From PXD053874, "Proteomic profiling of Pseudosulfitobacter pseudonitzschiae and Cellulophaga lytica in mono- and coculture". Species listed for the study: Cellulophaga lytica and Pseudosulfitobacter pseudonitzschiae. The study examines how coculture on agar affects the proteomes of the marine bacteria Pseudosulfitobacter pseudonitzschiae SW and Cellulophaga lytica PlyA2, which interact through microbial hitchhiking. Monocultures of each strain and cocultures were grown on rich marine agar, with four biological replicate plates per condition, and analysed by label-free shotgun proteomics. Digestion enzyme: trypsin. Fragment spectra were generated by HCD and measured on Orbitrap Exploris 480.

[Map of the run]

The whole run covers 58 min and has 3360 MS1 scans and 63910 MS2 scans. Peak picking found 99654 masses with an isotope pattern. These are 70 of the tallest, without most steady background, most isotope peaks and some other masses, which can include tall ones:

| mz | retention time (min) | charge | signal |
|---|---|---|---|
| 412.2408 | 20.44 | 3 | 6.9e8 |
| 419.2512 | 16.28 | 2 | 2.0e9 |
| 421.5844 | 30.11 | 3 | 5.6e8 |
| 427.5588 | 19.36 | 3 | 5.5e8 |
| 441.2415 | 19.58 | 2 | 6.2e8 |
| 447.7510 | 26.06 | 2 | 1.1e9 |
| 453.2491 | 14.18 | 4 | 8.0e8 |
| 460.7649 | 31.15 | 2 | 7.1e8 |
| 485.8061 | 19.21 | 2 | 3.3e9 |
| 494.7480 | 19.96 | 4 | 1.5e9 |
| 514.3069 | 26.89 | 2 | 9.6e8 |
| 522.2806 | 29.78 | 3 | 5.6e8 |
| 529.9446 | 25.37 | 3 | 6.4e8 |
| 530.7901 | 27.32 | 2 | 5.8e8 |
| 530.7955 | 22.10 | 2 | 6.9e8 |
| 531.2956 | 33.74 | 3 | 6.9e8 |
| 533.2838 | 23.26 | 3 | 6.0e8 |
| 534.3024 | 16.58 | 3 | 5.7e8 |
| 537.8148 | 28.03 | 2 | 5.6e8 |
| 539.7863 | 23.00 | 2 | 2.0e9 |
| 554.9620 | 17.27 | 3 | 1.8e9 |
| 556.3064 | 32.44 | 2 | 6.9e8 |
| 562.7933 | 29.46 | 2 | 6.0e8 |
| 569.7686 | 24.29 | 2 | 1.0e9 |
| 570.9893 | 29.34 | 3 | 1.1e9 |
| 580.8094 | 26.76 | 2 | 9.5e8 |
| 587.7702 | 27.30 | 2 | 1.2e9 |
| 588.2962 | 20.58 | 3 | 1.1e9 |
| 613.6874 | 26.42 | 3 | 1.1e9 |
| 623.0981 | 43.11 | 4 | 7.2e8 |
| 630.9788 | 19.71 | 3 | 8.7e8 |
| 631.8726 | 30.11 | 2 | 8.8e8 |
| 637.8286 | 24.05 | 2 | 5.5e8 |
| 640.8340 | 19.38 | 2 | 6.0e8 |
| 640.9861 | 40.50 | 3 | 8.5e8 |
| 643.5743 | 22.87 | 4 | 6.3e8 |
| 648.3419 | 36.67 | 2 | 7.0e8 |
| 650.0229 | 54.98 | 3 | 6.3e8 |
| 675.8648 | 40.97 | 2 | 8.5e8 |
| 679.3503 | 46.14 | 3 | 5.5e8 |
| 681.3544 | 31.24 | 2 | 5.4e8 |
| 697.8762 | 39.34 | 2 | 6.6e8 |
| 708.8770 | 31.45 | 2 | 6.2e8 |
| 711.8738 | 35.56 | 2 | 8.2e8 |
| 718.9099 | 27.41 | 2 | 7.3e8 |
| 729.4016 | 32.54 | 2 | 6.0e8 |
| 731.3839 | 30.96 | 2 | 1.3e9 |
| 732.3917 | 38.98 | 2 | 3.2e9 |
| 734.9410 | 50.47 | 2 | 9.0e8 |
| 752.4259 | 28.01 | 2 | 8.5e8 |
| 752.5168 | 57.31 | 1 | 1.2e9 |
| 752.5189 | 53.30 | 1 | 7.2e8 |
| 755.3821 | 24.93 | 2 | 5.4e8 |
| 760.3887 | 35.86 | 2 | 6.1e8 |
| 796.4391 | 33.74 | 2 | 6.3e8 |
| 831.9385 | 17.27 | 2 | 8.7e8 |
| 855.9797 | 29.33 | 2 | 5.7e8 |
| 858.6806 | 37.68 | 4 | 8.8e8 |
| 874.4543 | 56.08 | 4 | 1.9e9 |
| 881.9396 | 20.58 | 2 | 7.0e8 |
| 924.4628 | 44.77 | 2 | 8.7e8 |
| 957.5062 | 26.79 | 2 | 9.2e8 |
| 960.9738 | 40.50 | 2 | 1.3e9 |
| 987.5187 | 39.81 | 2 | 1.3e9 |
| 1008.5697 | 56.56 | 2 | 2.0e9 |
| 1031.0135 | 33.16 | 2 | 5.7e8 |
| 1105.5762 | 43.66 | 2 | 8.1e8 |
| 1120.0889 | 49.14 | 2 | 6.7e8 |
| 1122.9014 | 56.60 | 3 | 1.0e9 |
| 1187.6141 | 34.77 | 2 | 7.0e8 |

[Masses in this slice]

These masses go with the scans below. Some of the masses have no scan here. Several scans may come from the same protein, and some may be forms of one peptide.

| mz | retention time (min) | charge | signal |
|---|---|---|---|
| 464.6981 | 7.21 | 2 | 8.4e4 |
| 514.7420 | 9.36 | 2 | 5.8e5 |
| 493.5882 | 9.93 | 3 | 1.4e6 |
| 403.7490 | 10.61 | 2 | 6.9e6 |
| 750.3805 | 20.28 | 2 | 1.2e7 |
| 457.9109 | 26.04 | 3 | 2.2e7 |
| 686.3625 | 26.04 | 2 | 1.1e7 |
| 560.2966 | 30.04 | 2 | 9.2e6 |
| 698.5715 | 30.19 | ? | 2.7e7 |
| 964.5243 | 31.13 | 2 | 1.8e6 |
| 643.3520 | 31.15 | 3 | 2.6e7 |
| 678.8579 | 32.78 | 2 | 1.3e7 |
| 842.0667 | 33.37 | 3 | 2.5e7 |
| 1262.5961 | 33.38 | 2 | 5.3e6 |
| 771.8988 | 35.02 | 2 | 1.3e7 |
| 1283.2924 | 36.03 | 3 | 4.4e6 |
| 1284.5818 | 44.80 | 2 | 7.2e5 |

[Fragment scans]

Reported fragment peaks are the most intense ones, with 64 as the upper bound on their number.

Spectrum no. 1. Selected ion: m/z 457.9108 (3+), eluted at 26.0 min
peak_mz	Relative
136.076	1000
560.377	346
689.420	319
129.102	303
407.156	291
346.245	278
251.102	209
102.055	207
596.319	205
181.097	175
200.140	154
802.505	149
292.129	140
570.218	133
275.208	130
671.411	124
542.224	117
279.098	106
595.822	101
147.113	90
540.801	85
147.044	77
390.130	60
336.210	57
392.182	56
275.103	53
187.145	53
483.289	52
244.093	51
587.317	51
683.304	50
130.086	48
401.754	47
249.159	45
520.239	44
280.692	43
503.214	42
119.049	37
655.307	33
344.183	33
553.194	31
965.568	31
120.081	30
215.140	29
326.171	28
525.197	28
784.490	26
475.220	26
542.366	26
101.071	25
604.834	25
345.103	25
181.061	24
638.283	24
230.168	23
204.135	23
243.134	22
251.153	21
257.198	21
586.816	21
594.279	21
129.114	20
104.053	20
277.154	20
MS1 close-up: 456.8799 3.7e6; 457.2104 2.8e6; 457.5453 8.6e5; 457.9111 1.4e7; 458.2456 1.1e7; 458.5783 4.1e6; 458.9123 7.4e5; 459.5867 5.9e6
Interpreted peaks:
147.113 y(1)
275.208 y(2)
346.245 y(3)
230.168 y(4)(2+)
560.377 y(5)
280.692 y(5)(2+)
689.420 y(6)
802.505 y(7)
401.754 y(7)(2+)
965.568 y(8)
483.289 y(8)(2+)
540.801 y(9)(2+)
604.834 y(10)(2+)
292.129 b(2)
407.156 b(3)
570.218 b(4)
683.304 b(5)
129.102 y(1)-H2O
130.086 y(1)-NH3
257.198 y(2)-H2O
542.366 y(5)-H2O
671.411 y(6)-H2O
336.210 y(6)-H2O(2+)
784.490 y(7)-H2O
595.822 y(10)-H2O(2+)
596.319 y(10)-NH3(2+)
275.103 b(2)-NH3
390.130 b(3)-NH3
553.194 b(4)-NH3
542.224 a(4)
655.307 a(5)
187.145 int. TI-CO
200.140 int. AK
215.140 int. TI
243.134 int. LE
244.093 int. QD
249.159 int. YL-CO
251.102 int. DY-CO
277.154 int. YL
279.098 int. DY
326.171 int. LET-H2O
344.183 int. LET
392.182 int. DYL
520.239 int. QDYL
101.071 immonium Q
102.055 immonium E
136.076 immonium Y
Ranked matches:
1. YQDYLETIAKK - 99%

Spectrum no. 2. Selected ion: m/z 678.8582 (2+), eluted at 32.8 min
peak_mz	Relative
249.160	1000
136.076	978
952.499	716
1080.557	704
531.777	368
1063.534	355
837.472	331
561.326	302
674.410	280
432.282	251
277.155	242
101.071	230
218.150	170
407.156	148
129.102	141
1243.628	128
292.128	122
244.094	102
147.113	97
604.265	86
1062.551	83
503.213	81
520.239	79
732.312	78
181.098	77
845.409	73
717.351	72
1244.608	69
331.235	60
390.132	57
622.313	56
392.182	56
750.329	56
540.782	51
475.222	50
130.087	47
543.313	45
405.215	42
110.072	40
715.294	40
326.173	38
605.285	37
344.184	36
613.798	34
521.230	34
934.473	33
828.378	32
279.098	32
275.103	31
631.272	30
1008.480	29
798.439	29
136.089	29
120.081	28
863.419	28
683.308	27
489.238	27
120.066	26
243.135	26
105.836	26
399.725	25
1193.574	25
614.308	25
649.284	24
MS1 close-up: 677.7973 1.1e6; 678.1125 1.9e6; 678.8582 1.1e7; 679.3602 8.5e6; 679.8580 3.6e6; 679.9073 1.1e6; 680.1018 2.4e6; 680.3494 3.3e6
Interpreted peaks:
147.113 y(1)
218.150 y(2)
331.235 y(3)
432.282 y(4)
561.326 y(5)
674.410 y(6)
837.472 y(7)
952.499 y(8)
1080.557 y(9)
540.782 y(9)(2+)
1243.628 y(10)
622.313 y(10)(2+)
277.155 b(2)
405.215 b(3)
520.239 b(4)
683.308 b(5)
129.102 y(1)-H2O
130.087 y(1)-NH3
543.313 y(5)-H2O
1062.551 y(9)-H2O
1063.534 y(9)-NH3
531.777 y(9)-H2O(2+)
613.798 y(10)-NH3(2+)
503.213 b(4)-NH3
1008.480 b(8)-H2O
1193.574 b(10)-NH3
249.160 a(2)
243.135 int. LE
244.094 int. QD
279.098 int. DY
292.128 int. YQ
326.173 int. LET-H2O
344.184 int. LET
392.182 int. DYL
407.156 int. YQD
101.071 immonium Q
136.076 immonium Y
Ranked matches:
1. LYQDYLETIAK - 99%

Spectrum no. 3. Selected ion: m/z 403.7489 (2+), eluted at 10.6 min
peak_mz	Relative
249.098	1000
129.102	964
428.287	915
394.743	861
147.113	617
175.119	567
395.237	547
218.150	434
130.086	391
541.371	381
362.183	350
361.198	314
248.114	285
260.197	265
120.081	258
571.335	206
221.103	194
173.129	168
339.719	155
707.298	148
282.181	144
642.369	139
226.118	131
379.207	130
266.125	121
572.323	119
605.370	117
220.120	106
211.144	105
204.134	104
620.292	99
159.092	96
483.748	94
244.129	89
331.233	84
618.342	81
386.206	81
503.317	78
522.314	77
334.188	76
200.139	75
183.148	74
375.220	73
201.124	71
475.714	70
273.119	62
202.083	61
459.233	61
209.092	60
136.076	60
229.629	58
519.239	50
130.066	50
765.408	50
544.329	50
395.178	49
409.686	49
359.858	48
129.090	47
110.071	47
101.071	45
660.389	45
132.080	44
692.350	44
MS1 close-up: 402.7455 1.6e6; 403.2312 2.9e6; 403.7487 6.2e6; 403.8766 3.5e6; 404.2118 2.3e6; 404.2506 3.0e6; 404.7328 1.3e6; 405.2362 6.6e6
Interpreted peaks:
147.113 y(1)
218.150 y(2)
331.233 y(3)
428.287 y(4)
541.371 y(5)
339.719 y(6)(2+)
266.125 b(2)
379.207 b(3)
660.389 b(6)
129.102 y(1)-H2O
130.086 y(1)-NH3
200.139 y(2)-H2O
201.124 y(2)-NH3
248.114 b(2)-H2O
249.098 b(2)-NH3
361.198 b(3)-H2O
362.183 b(3)-NH3
459.233 b(4)-NH3
229.629 b(4)-H2O(2+)
571.335 b(5)-H2O
572.323 b(5)-NH3
642.369 b(6)-H2O
101.071 a(1)
394.743 parent-H2O(2+)
395.237 parent-NH3(2+)
183.148 int. IP-CO
211.144 int. IP
282.181 int. PLA
110.071 immonium H
Ranked matches:
1. QHIPLAK - 99%

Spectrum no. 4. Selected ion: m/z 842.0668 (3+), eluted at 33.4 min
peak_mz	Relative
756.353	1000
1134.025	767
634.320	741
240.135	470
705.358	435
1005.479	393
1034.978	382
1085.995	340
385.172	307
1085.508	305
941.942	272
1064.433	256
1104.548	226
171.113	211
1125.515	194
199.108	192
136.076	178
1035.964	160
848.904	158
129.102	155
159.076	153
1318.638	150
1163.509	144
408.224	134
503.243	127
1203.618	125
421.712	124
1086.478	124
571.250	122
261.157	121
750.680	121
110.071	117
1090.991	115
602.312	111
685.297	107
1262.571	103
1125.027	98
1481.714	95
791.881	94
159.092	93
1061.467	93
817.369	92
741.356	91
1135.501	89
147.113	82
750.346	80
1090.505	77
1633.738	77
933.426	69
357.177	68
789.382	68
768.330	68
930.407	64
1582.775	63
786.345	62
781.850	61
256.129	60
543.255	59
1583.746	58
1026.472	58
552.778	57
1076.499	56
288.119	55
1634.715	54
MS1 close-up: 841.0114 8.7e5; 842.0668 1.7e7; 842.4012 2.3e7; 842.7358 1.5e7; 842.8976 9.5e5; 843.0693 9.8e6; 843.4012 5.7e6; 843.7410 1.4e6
Interpreted peaks:
147.113 y(1)
261.157 y(2)
408.224 y(3)
634.320 y(5)
705.358 y(6)
421.712 y(7)(2+)
1005.479 y(8)
503.243 y(8)(2+)
1104.548 y(9)
552.778 y(9)(2+)
1203.618 y(10)
602.312 y(10)(2+)
1318.638 y(11)
1481.714 y(12)
741.356 y(12)(2+)
791.881 y(13)(2+)
848.904 y(14)(2+)
941.942 y(15)(2+)
1034.978 y(17)(2+)
1085.508 y(18)(2+)
1134.025 y(19)(2+)
756.353 y(19)(3+)
159.076 b(2)
129.102 y(1)-H2O
933.426 y(15)-NH3(2+)
1076.499 y(18)-H2O(2+)
1125.027 y(19)-H2O(2+)
1125.515 y(19)-NH3(2+)
240.135 b(3)-H2O
171.113 int. PT-CO
199.108 int. PT
256.129 int. PTG
288.119 int. TGE
385.172 int. PTGE
571.250 int. PTGEW
685.297 int. PTGEWN
110.071 immonium H
136.076 immonium Y
159.092 immonium W
Ranked matches:
1. ASVPTGEWNTYDVVYHAPEFNK - 99%

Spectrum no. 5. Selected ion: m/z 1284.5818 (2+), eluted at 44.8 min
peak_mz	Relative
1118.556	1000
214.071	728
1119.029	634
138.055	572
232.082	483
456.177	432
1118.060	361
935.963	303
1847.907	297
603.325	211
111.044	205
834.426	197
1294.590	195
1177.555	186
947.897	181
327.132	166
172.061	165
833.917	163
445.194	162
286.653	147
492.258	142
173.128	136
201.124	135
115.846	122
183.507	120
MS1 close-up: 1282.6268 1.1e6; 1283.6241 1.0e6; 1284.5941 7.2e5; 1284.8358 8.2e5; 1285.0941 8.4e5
Interpreted peaks: no ion series assigned
Ranked matches: unidentified

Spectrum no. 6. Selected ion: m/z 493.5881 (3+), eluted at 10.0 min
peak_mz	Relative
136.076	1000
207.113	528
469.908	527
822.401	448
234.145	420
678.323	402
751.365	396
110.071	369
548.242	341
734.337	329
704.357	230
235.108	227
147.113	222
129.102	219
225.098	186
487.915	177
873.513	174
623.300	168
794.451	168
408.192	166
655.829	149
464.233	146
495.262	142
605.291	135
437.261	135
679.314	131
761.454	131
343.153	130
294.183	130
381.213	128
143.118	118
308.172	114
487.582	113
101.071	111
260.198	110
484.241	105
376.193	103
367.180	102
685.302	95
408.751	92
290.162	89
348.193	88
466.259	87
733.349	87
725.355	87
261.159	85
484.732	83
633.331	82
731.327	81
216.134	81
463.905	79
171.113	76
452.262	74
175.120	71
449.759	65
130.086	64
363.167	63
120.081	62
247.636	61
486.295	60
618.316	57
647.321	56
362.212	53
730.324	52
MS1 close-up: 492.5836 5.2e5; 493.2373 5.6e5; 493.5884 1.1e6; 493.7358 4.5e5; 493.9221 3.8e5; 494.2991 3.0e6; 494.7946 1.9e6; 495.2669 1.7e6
Interpreted peaks:
175.120 y(1)
376.193 y(3)
548.242 y(5)
685.302 y(6)
343.153 y(6)(2+)
655.829 y(11)(2+)
704.357 y(12)(2+)
469.908 y(12)(3+)
794.451 b(7)
466.259 b(8)(2+)
647.321 y(11)-NH3(2+)
487.582 parent-H2O(3+)
487.915 parent-NH3(3+)
101.071 immonium Q
110.071 immonium H
Ranked matches:
1. APLRLQDHGDNSR - 99%
Another precursor seems to contribute: YAQEPYSK (2+), giving y(1) 147.113, y(2) 234.145, b(2) 235.108, b(3) 363.167, y(5) 623.300, y(6) 751.365, y(7) 822.401

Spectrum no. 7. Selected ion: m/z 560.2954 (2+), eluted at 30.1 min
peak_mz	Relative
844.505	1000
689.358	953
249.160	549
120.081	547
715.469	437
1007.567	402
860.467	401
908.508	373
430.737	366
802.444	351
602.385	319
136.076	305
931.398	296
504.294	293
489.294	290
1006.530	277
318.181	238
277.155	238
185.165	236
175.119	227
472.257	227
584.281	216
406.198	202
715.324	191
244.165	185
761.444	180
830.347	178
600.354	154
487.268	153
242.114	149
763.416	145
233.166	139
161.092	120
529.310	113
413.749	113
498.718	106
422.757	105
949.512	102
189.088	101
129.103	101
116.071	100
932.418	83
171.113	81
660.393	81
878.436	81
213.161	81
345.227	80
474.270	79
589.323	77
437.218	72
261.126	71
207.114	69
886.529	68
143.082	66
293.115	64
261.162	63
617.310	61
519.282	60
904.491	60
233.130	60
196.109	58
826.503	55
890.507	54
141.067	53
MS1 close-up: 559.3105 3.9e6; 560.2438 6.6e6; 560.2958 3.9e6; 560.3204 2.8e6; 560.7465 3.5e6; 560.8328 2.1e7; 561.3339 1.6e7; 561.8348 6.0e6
Interpreted peaks:
244.165 y(2)
487.268 y(4)
600.354 y(5)
763.416 y(6)
860.467 y(7)
430.737 y(7)(2+)
129.103 y(1)-H2O
472.257 y(8)-H2O(2+)
141.067 b(2)-H2O
242.114 b(3)-H2O
136.076 immonium Y
Ranked matches:
1. GTTPYIGWPK - 99%
Another precursor seems to contribute: LGFISQEIGR (2+), giving b(2) 171.113, y(1) 175.119, b(3) 318.181, y(3) 345.227, y(4) 474.270, y(6) 689.358, y(7) 802.444, y(8) 949.512, y(9) 1006.530

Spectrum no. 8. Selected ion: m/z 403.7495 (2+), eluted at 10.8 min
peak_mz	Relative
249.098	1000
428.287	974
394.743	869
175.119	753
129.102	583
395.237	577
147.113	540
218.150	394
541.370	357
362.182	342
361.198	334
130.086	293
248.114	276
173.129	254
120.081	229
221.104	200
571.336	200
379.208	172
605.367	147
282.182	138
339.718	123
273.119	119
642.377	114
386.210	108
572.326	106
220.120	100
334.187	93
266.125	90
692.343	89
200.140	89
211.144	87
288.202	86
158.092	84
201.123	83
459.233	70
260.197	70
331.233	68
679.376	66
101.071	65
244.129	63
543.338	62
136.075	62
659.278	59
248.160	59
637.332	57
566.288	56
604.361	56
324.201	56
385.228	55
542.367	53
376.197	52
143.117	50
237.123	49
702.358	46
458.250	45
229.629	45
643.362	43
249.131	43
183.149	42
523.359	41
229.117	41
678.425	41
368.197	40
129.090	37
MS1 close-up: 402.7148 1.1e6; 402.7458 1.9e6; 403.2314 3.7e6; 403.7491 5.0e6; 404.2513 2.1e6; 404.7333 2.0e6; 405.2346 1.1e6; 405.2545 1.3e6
Same precursor as scan 3 and at about the same time. Recurring here: that scan's b(2), b(3), y(1), y(2), y(3), y(4), y(5) and y(6)(2+).
Interpreted peaks:
147.113 y(1)
218.150 y(2)
331.233 y(3)
428.287 y(4)
541.370 y(5)
678.425 y(6)
339.718 y(6)(2+)
266.125 b(2)
379.208 b(3)
129.102 y(1)-H2O
130.086 y(1)-NH3
200.140 y(2)-H2O
201.123 y(2)-NH3
248.114 b(2)-H2O
249.098 b(2)-NH3
361.198 b(3)-H2O
362.182 b(3)-NH3
458.250 b(4)-H2O
459.233 b(4)-NH3
229.629 b(4)-H2O(2+)
571.336 b(5)-H2O
642.377 b(6)-H2O
643.362 b(6)-NH3
101.071 a(1)
394.743 parent-H2O(2+)
395.237 parent-NH3(2+)
183.149 int. IP-CO
211.144 int. IP
282.182 int. PLA
Ranked matches:
1. QHIPLAK - 99%

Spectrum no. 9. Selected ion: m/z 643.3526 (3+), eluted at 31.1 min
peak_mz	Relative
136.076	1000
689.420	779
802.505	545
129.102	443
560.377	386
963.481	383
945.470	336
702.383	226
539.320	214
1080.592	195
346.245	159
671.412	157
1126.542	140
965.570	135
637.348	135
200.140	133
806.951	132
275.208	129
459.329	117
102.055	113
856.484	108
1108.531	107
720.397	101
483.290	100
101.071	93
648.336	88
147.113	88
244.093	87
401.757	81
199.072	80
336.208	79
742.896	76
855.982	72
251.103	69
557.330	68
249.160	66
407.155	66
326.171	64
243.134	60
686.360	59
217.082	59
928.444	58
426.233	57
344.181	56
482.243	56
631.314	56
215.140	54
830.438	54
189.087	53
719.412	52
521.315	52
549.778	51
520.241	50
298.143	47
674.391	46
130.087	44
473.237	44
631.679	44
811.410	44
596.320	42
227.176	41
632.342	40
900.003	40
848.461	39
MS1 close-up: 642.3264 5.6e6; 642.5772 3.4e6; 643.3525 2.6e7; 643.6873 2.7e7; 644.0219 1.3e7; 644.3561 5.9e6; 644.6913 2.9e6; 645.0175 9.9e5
Compared with scan 1, this peptide measures about 556.33 Da heavier. Recurring here: scan 1's y(2), y(3), y(5), y(6), y(7), y(7)(2+), y(8) and y(8)(2+). Shifted by that mass: that scan's b(2) to 848.461 (b(7) here), b(3) to 963.481 (b(8) here), b(4) to 1126.542 (b(9) here).
Interpreted peaks:
147.113 y(1)
275.208 y(2)
346.245 y(3)
459.329 y(4)
560.377 y(5)
689.420 y(6)
802.505 y(7)
401.757 y(7)(2+)
965.570 y(8)
483.290 y(8)(2+)
1080.592 y(9)
686.360 y(11)(2+)
806.951 y(13)(2+)
856.484 y(14)(2+)
900.003 y(15)(2+)
217.082 b(2)
557.330 b(5)
720.397 b(6)
848.461 b(7)
963.481 b(8)
482.243 b(8)(2+)
1126.542 b(9)
129.102 y(1)-H2O
130.087 y(1)-NH3
671.412 y(6)-H2O
336.208 y(6)-H2O(2+)
596.320 y(10)-NH3(2+)
199.072 b(2)-H2O
298.143 b(3)-H2O
426.233 b(4)-H2O
539.320 b(5)-H2O
702.383 b(6)-H2O
830.438 b(7)-H2O
945.470 b(8)-H2O
473.237 b(8)-H2O(2+)
1108.531 b(9)-H2O
102.055 a(1)
189.087 a(2)
637.348 parent-H2O(3+)
200.140 int. AK
215.140 int. TI
243.134 int. LE
244.093 int. QD
326.171 int. LET-H2O
344.181 int. LET
407.155 int. YQD
520.241 int. LYQD
101.071 immonium Q
136.076 immonium Y
Ranked matches:
1. ESVKLYQDYLETIAKK - 99%

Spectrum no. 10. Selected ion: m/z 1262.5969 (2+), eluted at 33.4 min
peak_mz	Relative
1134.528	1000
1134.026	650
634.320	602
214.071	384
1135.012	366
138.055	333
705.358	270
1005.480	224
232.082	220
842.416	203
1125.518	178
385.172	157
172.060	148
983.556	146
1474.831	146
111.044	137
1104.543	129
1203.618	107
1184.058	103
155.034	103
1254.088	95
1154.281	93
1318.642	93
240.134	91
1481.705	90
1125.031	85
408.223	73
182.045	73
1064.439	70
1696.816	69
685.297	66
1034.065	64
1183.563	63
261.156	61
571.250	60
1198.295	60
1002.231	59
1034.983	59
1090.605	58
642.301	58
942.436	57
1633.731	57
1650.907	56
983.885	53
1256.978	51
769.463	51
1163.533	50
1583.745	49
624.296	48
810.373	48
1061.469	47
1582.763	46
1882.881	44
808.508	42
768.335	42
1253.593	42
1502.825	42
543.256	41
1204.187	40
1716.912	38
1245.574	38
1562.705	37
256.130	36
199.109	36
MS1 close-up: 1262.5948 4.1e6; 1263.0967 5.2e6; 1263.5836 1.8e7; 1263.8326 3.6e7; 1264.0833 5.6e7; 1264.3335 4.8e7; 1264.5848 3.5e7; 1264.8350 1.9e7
The same neutral mass as scan 4, at another charge and at about the same time. Recurring here: scan 4's y(6), y(8), y(9), y(10), y(11), y(12), y(17)(2+) and y(19)(2+).
Interpreted peaks:
261.156 y(2)
408.223 y(3)
634.320 y(5)
705.358 y(6)
842.416 y(7)
1005.480 y(8)
1104.543 y(9)
1203.618 y(10)
1318.642 y(11)
1481.705 y(12)
1582.763 y(13)
1696.816 y(14)
1882.881 y(15)
1034.983 y(17)(2+)
1134.026 y(19)(2+)
1183.563 y(20)(2+)
942.436 b(9)
1125.031 y(19)-H2O(2+)
1125.518 y(19)-NH3(2+)
240.134 b(3)-H2O
624.296 b(7)-H2O
810.373 b(8)-H2O
1253.593 parent-H2O(2+)
1254.088 parent-NH3(2+)
199.109 int. PT
256.130 int. PTG
385.172 int. PTGE
571.250 int. PTGEW
685.297 int. PTGEWN
1134.528 y(19)(2+)+i
1184.058 y(20)(2+)+i
Ranked matches:
1. ASVPTGEWNTYDVVYHAPEFNK - 99%

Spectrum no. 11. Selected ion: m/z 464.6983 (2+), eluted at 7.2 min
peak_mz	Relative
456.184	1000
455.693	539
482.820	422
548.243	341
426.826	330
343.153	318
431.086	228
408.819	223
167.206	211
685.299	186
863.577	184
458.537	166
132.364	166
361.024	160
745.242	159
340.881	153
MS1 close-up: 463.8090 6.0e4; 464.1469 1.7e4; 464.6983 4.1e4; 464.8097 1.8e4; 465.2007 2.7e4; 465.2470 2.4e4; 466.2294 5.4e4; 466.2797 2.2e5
Compared with scan 6, the neutral mass is about 550.36 Da lighter. Recurring here: that scan's y(5), y(6) and y(6)(2+).
Interpreted peaks:
548.243 y(5)
685.299 y(6)
343.153 y(6)(2+)
455.693 parent-H2O(2+)
456.184 parent-NH3(2+)
Ranked matches:
1. QDHGDNSR - 65%
2. anything else - 35%

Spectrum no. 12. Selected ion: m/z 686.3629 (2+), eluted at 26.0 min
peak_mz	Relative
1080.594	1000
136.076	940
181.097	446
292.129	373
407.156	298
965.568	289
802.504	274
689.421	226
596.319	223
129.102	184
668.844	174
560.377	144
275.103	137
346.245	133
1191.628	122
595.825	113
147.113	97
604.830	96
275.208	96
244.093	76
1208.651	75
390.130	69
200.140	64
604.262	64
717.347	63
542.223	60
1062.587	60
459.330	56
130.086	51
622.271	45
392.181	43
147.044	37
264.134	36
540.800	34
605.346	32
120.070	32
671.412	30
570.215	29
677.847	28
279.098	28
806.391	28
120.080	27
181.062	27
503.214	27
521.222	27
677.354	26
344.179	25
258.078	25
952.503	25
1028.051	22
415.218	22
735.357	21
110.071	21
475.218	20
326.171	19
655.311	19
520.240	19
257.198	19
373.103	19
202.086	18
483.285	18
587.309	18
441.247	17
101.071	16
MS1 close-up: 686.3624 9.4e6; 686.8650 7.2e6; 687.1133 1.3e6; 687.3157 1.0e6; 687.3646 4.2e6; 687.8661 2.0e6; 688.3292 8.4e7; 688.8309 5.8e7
The same neutral mass as scan 1, in a different charge state and at about the same time. The peaks in common include that scan's y(3), y(5), y(6), y(7), y(8), y(8)(2+), y(9)(2+) and y(10)(2+).
Interpreted peaks:
147.113 y(1)
275.208 y(2)
346.245 y(3)
459.330 y(4)
560.377 y(5)
689.421 y(6)
802.504 y(7)
965.568 y(8)
483.285 y(8)(2+)
1080.594 y(9)
540.800 y(9)(2+)
1208.651 y(10)
604.830 y(10)(2+)
292.129 b(2)
407.156 b(3)
570.215 b(4)
129.102 y(1)-H2O
130.086 y(1)-NH3
257.198 y(2)-H2O
671.412 y(6)-H2O
1062.587 y(9)-H2O
1191.628 y(10)-NH3
595.825 y(10)-H2O(2+)
596.319 y(10)-NH3(2+)
275.103 b(2)-NH3
390.130 b(3)-NH3
264.134 a(2)
542.223 a(4)
677.354 parent-H2O(2+)
677.847 parent-NH3(2+)
200.140 int. AK
244.093 int. QD
279.098 int. DY
326.171 int. LET-H2O
344.179 int. LET
392.181 int. DYL
415.218 int. ETIA
520.240 int. QDYL
521.222 int. DYLE
101.071 immonium Q
136.076 immonium Y
Ranked matches:
1. YQDYLETIAKK - 99%

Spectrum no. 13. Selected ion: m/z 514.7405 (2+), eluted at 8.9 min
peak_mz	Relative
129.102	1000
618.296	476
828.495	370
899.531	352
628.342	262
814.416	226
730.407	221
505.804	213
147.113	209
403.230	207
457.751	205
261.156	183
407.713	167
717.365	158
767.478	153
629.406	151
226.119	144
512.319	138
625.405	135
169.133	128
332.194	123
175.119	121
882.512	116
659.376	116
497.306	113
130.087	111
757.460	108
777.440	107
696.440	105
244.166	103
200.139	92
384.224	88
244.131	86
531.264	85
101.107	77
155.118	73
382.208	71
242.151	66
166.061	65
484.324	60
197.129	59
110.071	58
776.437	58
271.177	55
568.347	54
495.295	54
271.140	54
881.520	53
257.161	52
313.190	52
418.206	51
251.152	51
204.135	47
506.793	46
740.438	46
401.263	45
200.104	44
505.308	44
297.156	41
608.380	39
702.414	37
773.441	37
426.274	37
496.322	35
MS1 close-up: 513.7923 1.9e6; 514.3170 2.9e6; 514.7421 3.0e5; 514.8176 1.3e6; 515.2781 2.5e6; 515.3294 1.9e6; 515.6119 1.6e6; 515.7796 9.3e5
Interpreted peaks:
175.119 y(1)
418.206 y(3)
628.342 y(5)
Ranked matches:
1. GNNDPINER - 85%
2. anything else - 15%
Another precursor seems to contribute: KAAQIIAANK (2+), giving y(1) 147.113, b(2) 200.139, y(2) 261.156, b(3) 271.177, y(3) 332.194, y(4) 403.230, b(5) 512.319, b(6) 625.405, b(7) 696.440, y(7) 757.460, b(8) 767.478, y(8) 828.495, b(9) 881.520, y(9) 899.531

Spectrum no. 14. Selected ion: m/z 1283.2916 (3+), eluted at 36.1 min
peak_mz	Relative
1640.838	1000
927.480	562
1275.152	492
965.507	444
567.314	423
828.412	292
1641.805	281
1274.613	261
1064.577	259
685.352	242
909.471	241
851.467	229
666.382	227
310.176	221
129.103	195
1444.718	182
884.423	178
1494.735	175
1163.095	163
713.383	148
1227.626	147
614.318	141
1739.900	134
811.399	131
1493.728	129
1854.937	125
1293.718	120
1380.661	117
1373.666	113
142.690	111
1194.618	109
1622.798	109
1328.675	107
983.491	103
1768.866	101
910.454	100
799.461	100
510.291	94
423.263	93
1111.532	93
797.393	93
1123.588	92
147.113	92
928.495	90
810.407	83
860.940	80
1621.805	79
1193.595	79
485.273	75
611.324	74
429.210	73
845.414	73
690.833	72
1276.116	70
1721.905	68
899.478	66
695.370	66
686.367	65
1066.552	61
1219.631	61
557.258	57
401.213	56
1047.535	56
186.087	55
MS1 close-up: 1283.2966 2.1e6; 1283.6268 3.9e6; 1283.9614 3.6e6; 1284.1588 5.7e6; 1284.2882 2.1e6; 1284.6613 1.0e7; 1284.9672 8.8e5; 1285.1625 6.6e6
Interpreted peaks:
147.113 y(1)
310.176 y(2)
423.263 y(3)
510.291 y(4)
567.314 y(5)
666.382 y(6)
851.467 y(8)
965.507 y(9)
1064.577 y(10)
1227.626 y(11)
614.318 y(11)(2+)
1328.675 y(12)
186.087 b(2)
429.210 b(5)
1380.661 b(12)
690.833 b(12)(2+)
1493.728 b(13)
1621.805 b(14)
811.399 b(14)(2+)
860.940 b(15)(2+)
129.103 y(1)-H2O
1047.535 y(10)-NH3
884.423 y(16)-H2O(2+)
401.213 a(5)
1494.735 b(13)+i
1622.798 b(14)+i
Ranked matches:
1. ANSGVFLQDRYEIQVLDNNNNDTYVNGQVGSIYK - 99%
Another precursor seems to contribute: EIKNEVDVPVAVYQVSGEYAMVK (2+), giving b(4) 485.273, y(5) 611.324, b(6) 713.383, y(7) 797.393, b(7) 828.412, b(8) 927.480, y(9) 983.491, y(11) 1274.613, y(13) 1444.718, y(15) 1640.838, y(16) 1739.900, y(17) 1854.937

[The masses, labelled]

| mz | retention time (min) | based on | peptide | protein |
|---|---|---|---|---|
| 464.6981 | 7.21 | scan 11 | QDHGDNSR (uncertain) | 3-keto-alpha-glucoside-1,2-lyase/3-keto-2-hydroxy-glucal hydratase domain-containing protein (F0RAS9), if the peptide is right |
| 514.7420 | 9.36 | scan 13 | GNNDPINER | nqrC |
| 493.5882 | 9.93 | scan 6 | APLRLQDHGDNSR | 3-keto-alpha-glucoside-1,2-lyase/3-keto-2-hydroxy-glucal hydratase domain-containing protein (F0RAS9) |
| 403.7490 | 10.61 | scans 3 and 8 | QHIPLAK | 3-keto-alpha-glucoside-1,2-lyase/3-keto-2-hydroxy-glucal hydratase domain-containing protein (F0RAS9) |
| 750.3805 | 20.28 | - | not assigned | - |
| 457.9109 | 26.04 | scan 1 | YQDYLETIAKK | nqrC |
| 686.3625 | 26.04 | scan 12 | YQDYLETIAKK | nqrC |
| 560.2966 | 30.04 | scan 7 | GTTPYIGWPK | 3-keto-alpha-glucoside-1,2-lyase/3-keto-2-hydroxy-glucal hydratase domain-containing protein (F0RAS9) |
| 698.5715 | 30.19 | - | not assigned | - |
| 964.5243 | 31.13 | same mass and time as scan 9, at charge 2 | ESVKLYQDYLETIAKK | nqrC |
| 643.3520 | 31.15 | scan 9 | ESVKLYQDYLETIAKK | nqrC |
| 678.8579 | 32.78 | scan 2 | LYQDYLETIAK | nqrC |
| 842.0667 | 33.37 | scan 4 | ASVPTGEWNTYDVVYHAPEFNK | 3-keto-alpha-glucoside-1,2-lyase/3-keto-2-hydroxy-glucal hydratase domain-containing protein (F0RAS9) |
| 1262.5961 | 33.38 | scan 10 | ASVPTGEWNTYDVVYHAPEFNK | 3-keto-alpha-glucoside-1,2-lyase/3-keto-2-hydroxy-glucal hydratase domain-containing protein (F0RAS9) |
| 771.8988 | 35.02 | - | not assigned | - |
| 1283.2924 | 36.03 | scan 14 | ANSGVFLQDRYEIQVLDNNNNDTYVNGQVGSIYK | 3-keto-alpha-glucoside-1,2-lyase/3-keto-2-hydroxy-glucal hydratase domain-containing protein (F0RAS9) |
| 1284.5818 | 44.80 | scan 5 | not assigned | - |

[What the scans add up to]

- Scans 1, 2, 9, 12 and 13: 4 peptides of Na(+)-translocating NADH-quinone reductase subunit C (nqrC, F0RB63). These scans cover residues 201-209 and 234-249 of its 249 residues.
- Scans 3, 4, 6, 7, 8, 10 and 14: 5 peptides of 3-keto-alpha-glucoside-1,2-lyase/3-keto-2-hydroxy-glucal hydratase domain-containing protein (Celly_1661, F0RAS9). These scans cover residues 141-203, 230-239 and 246-258 of its 269 residues. Scan 11 may belong here too.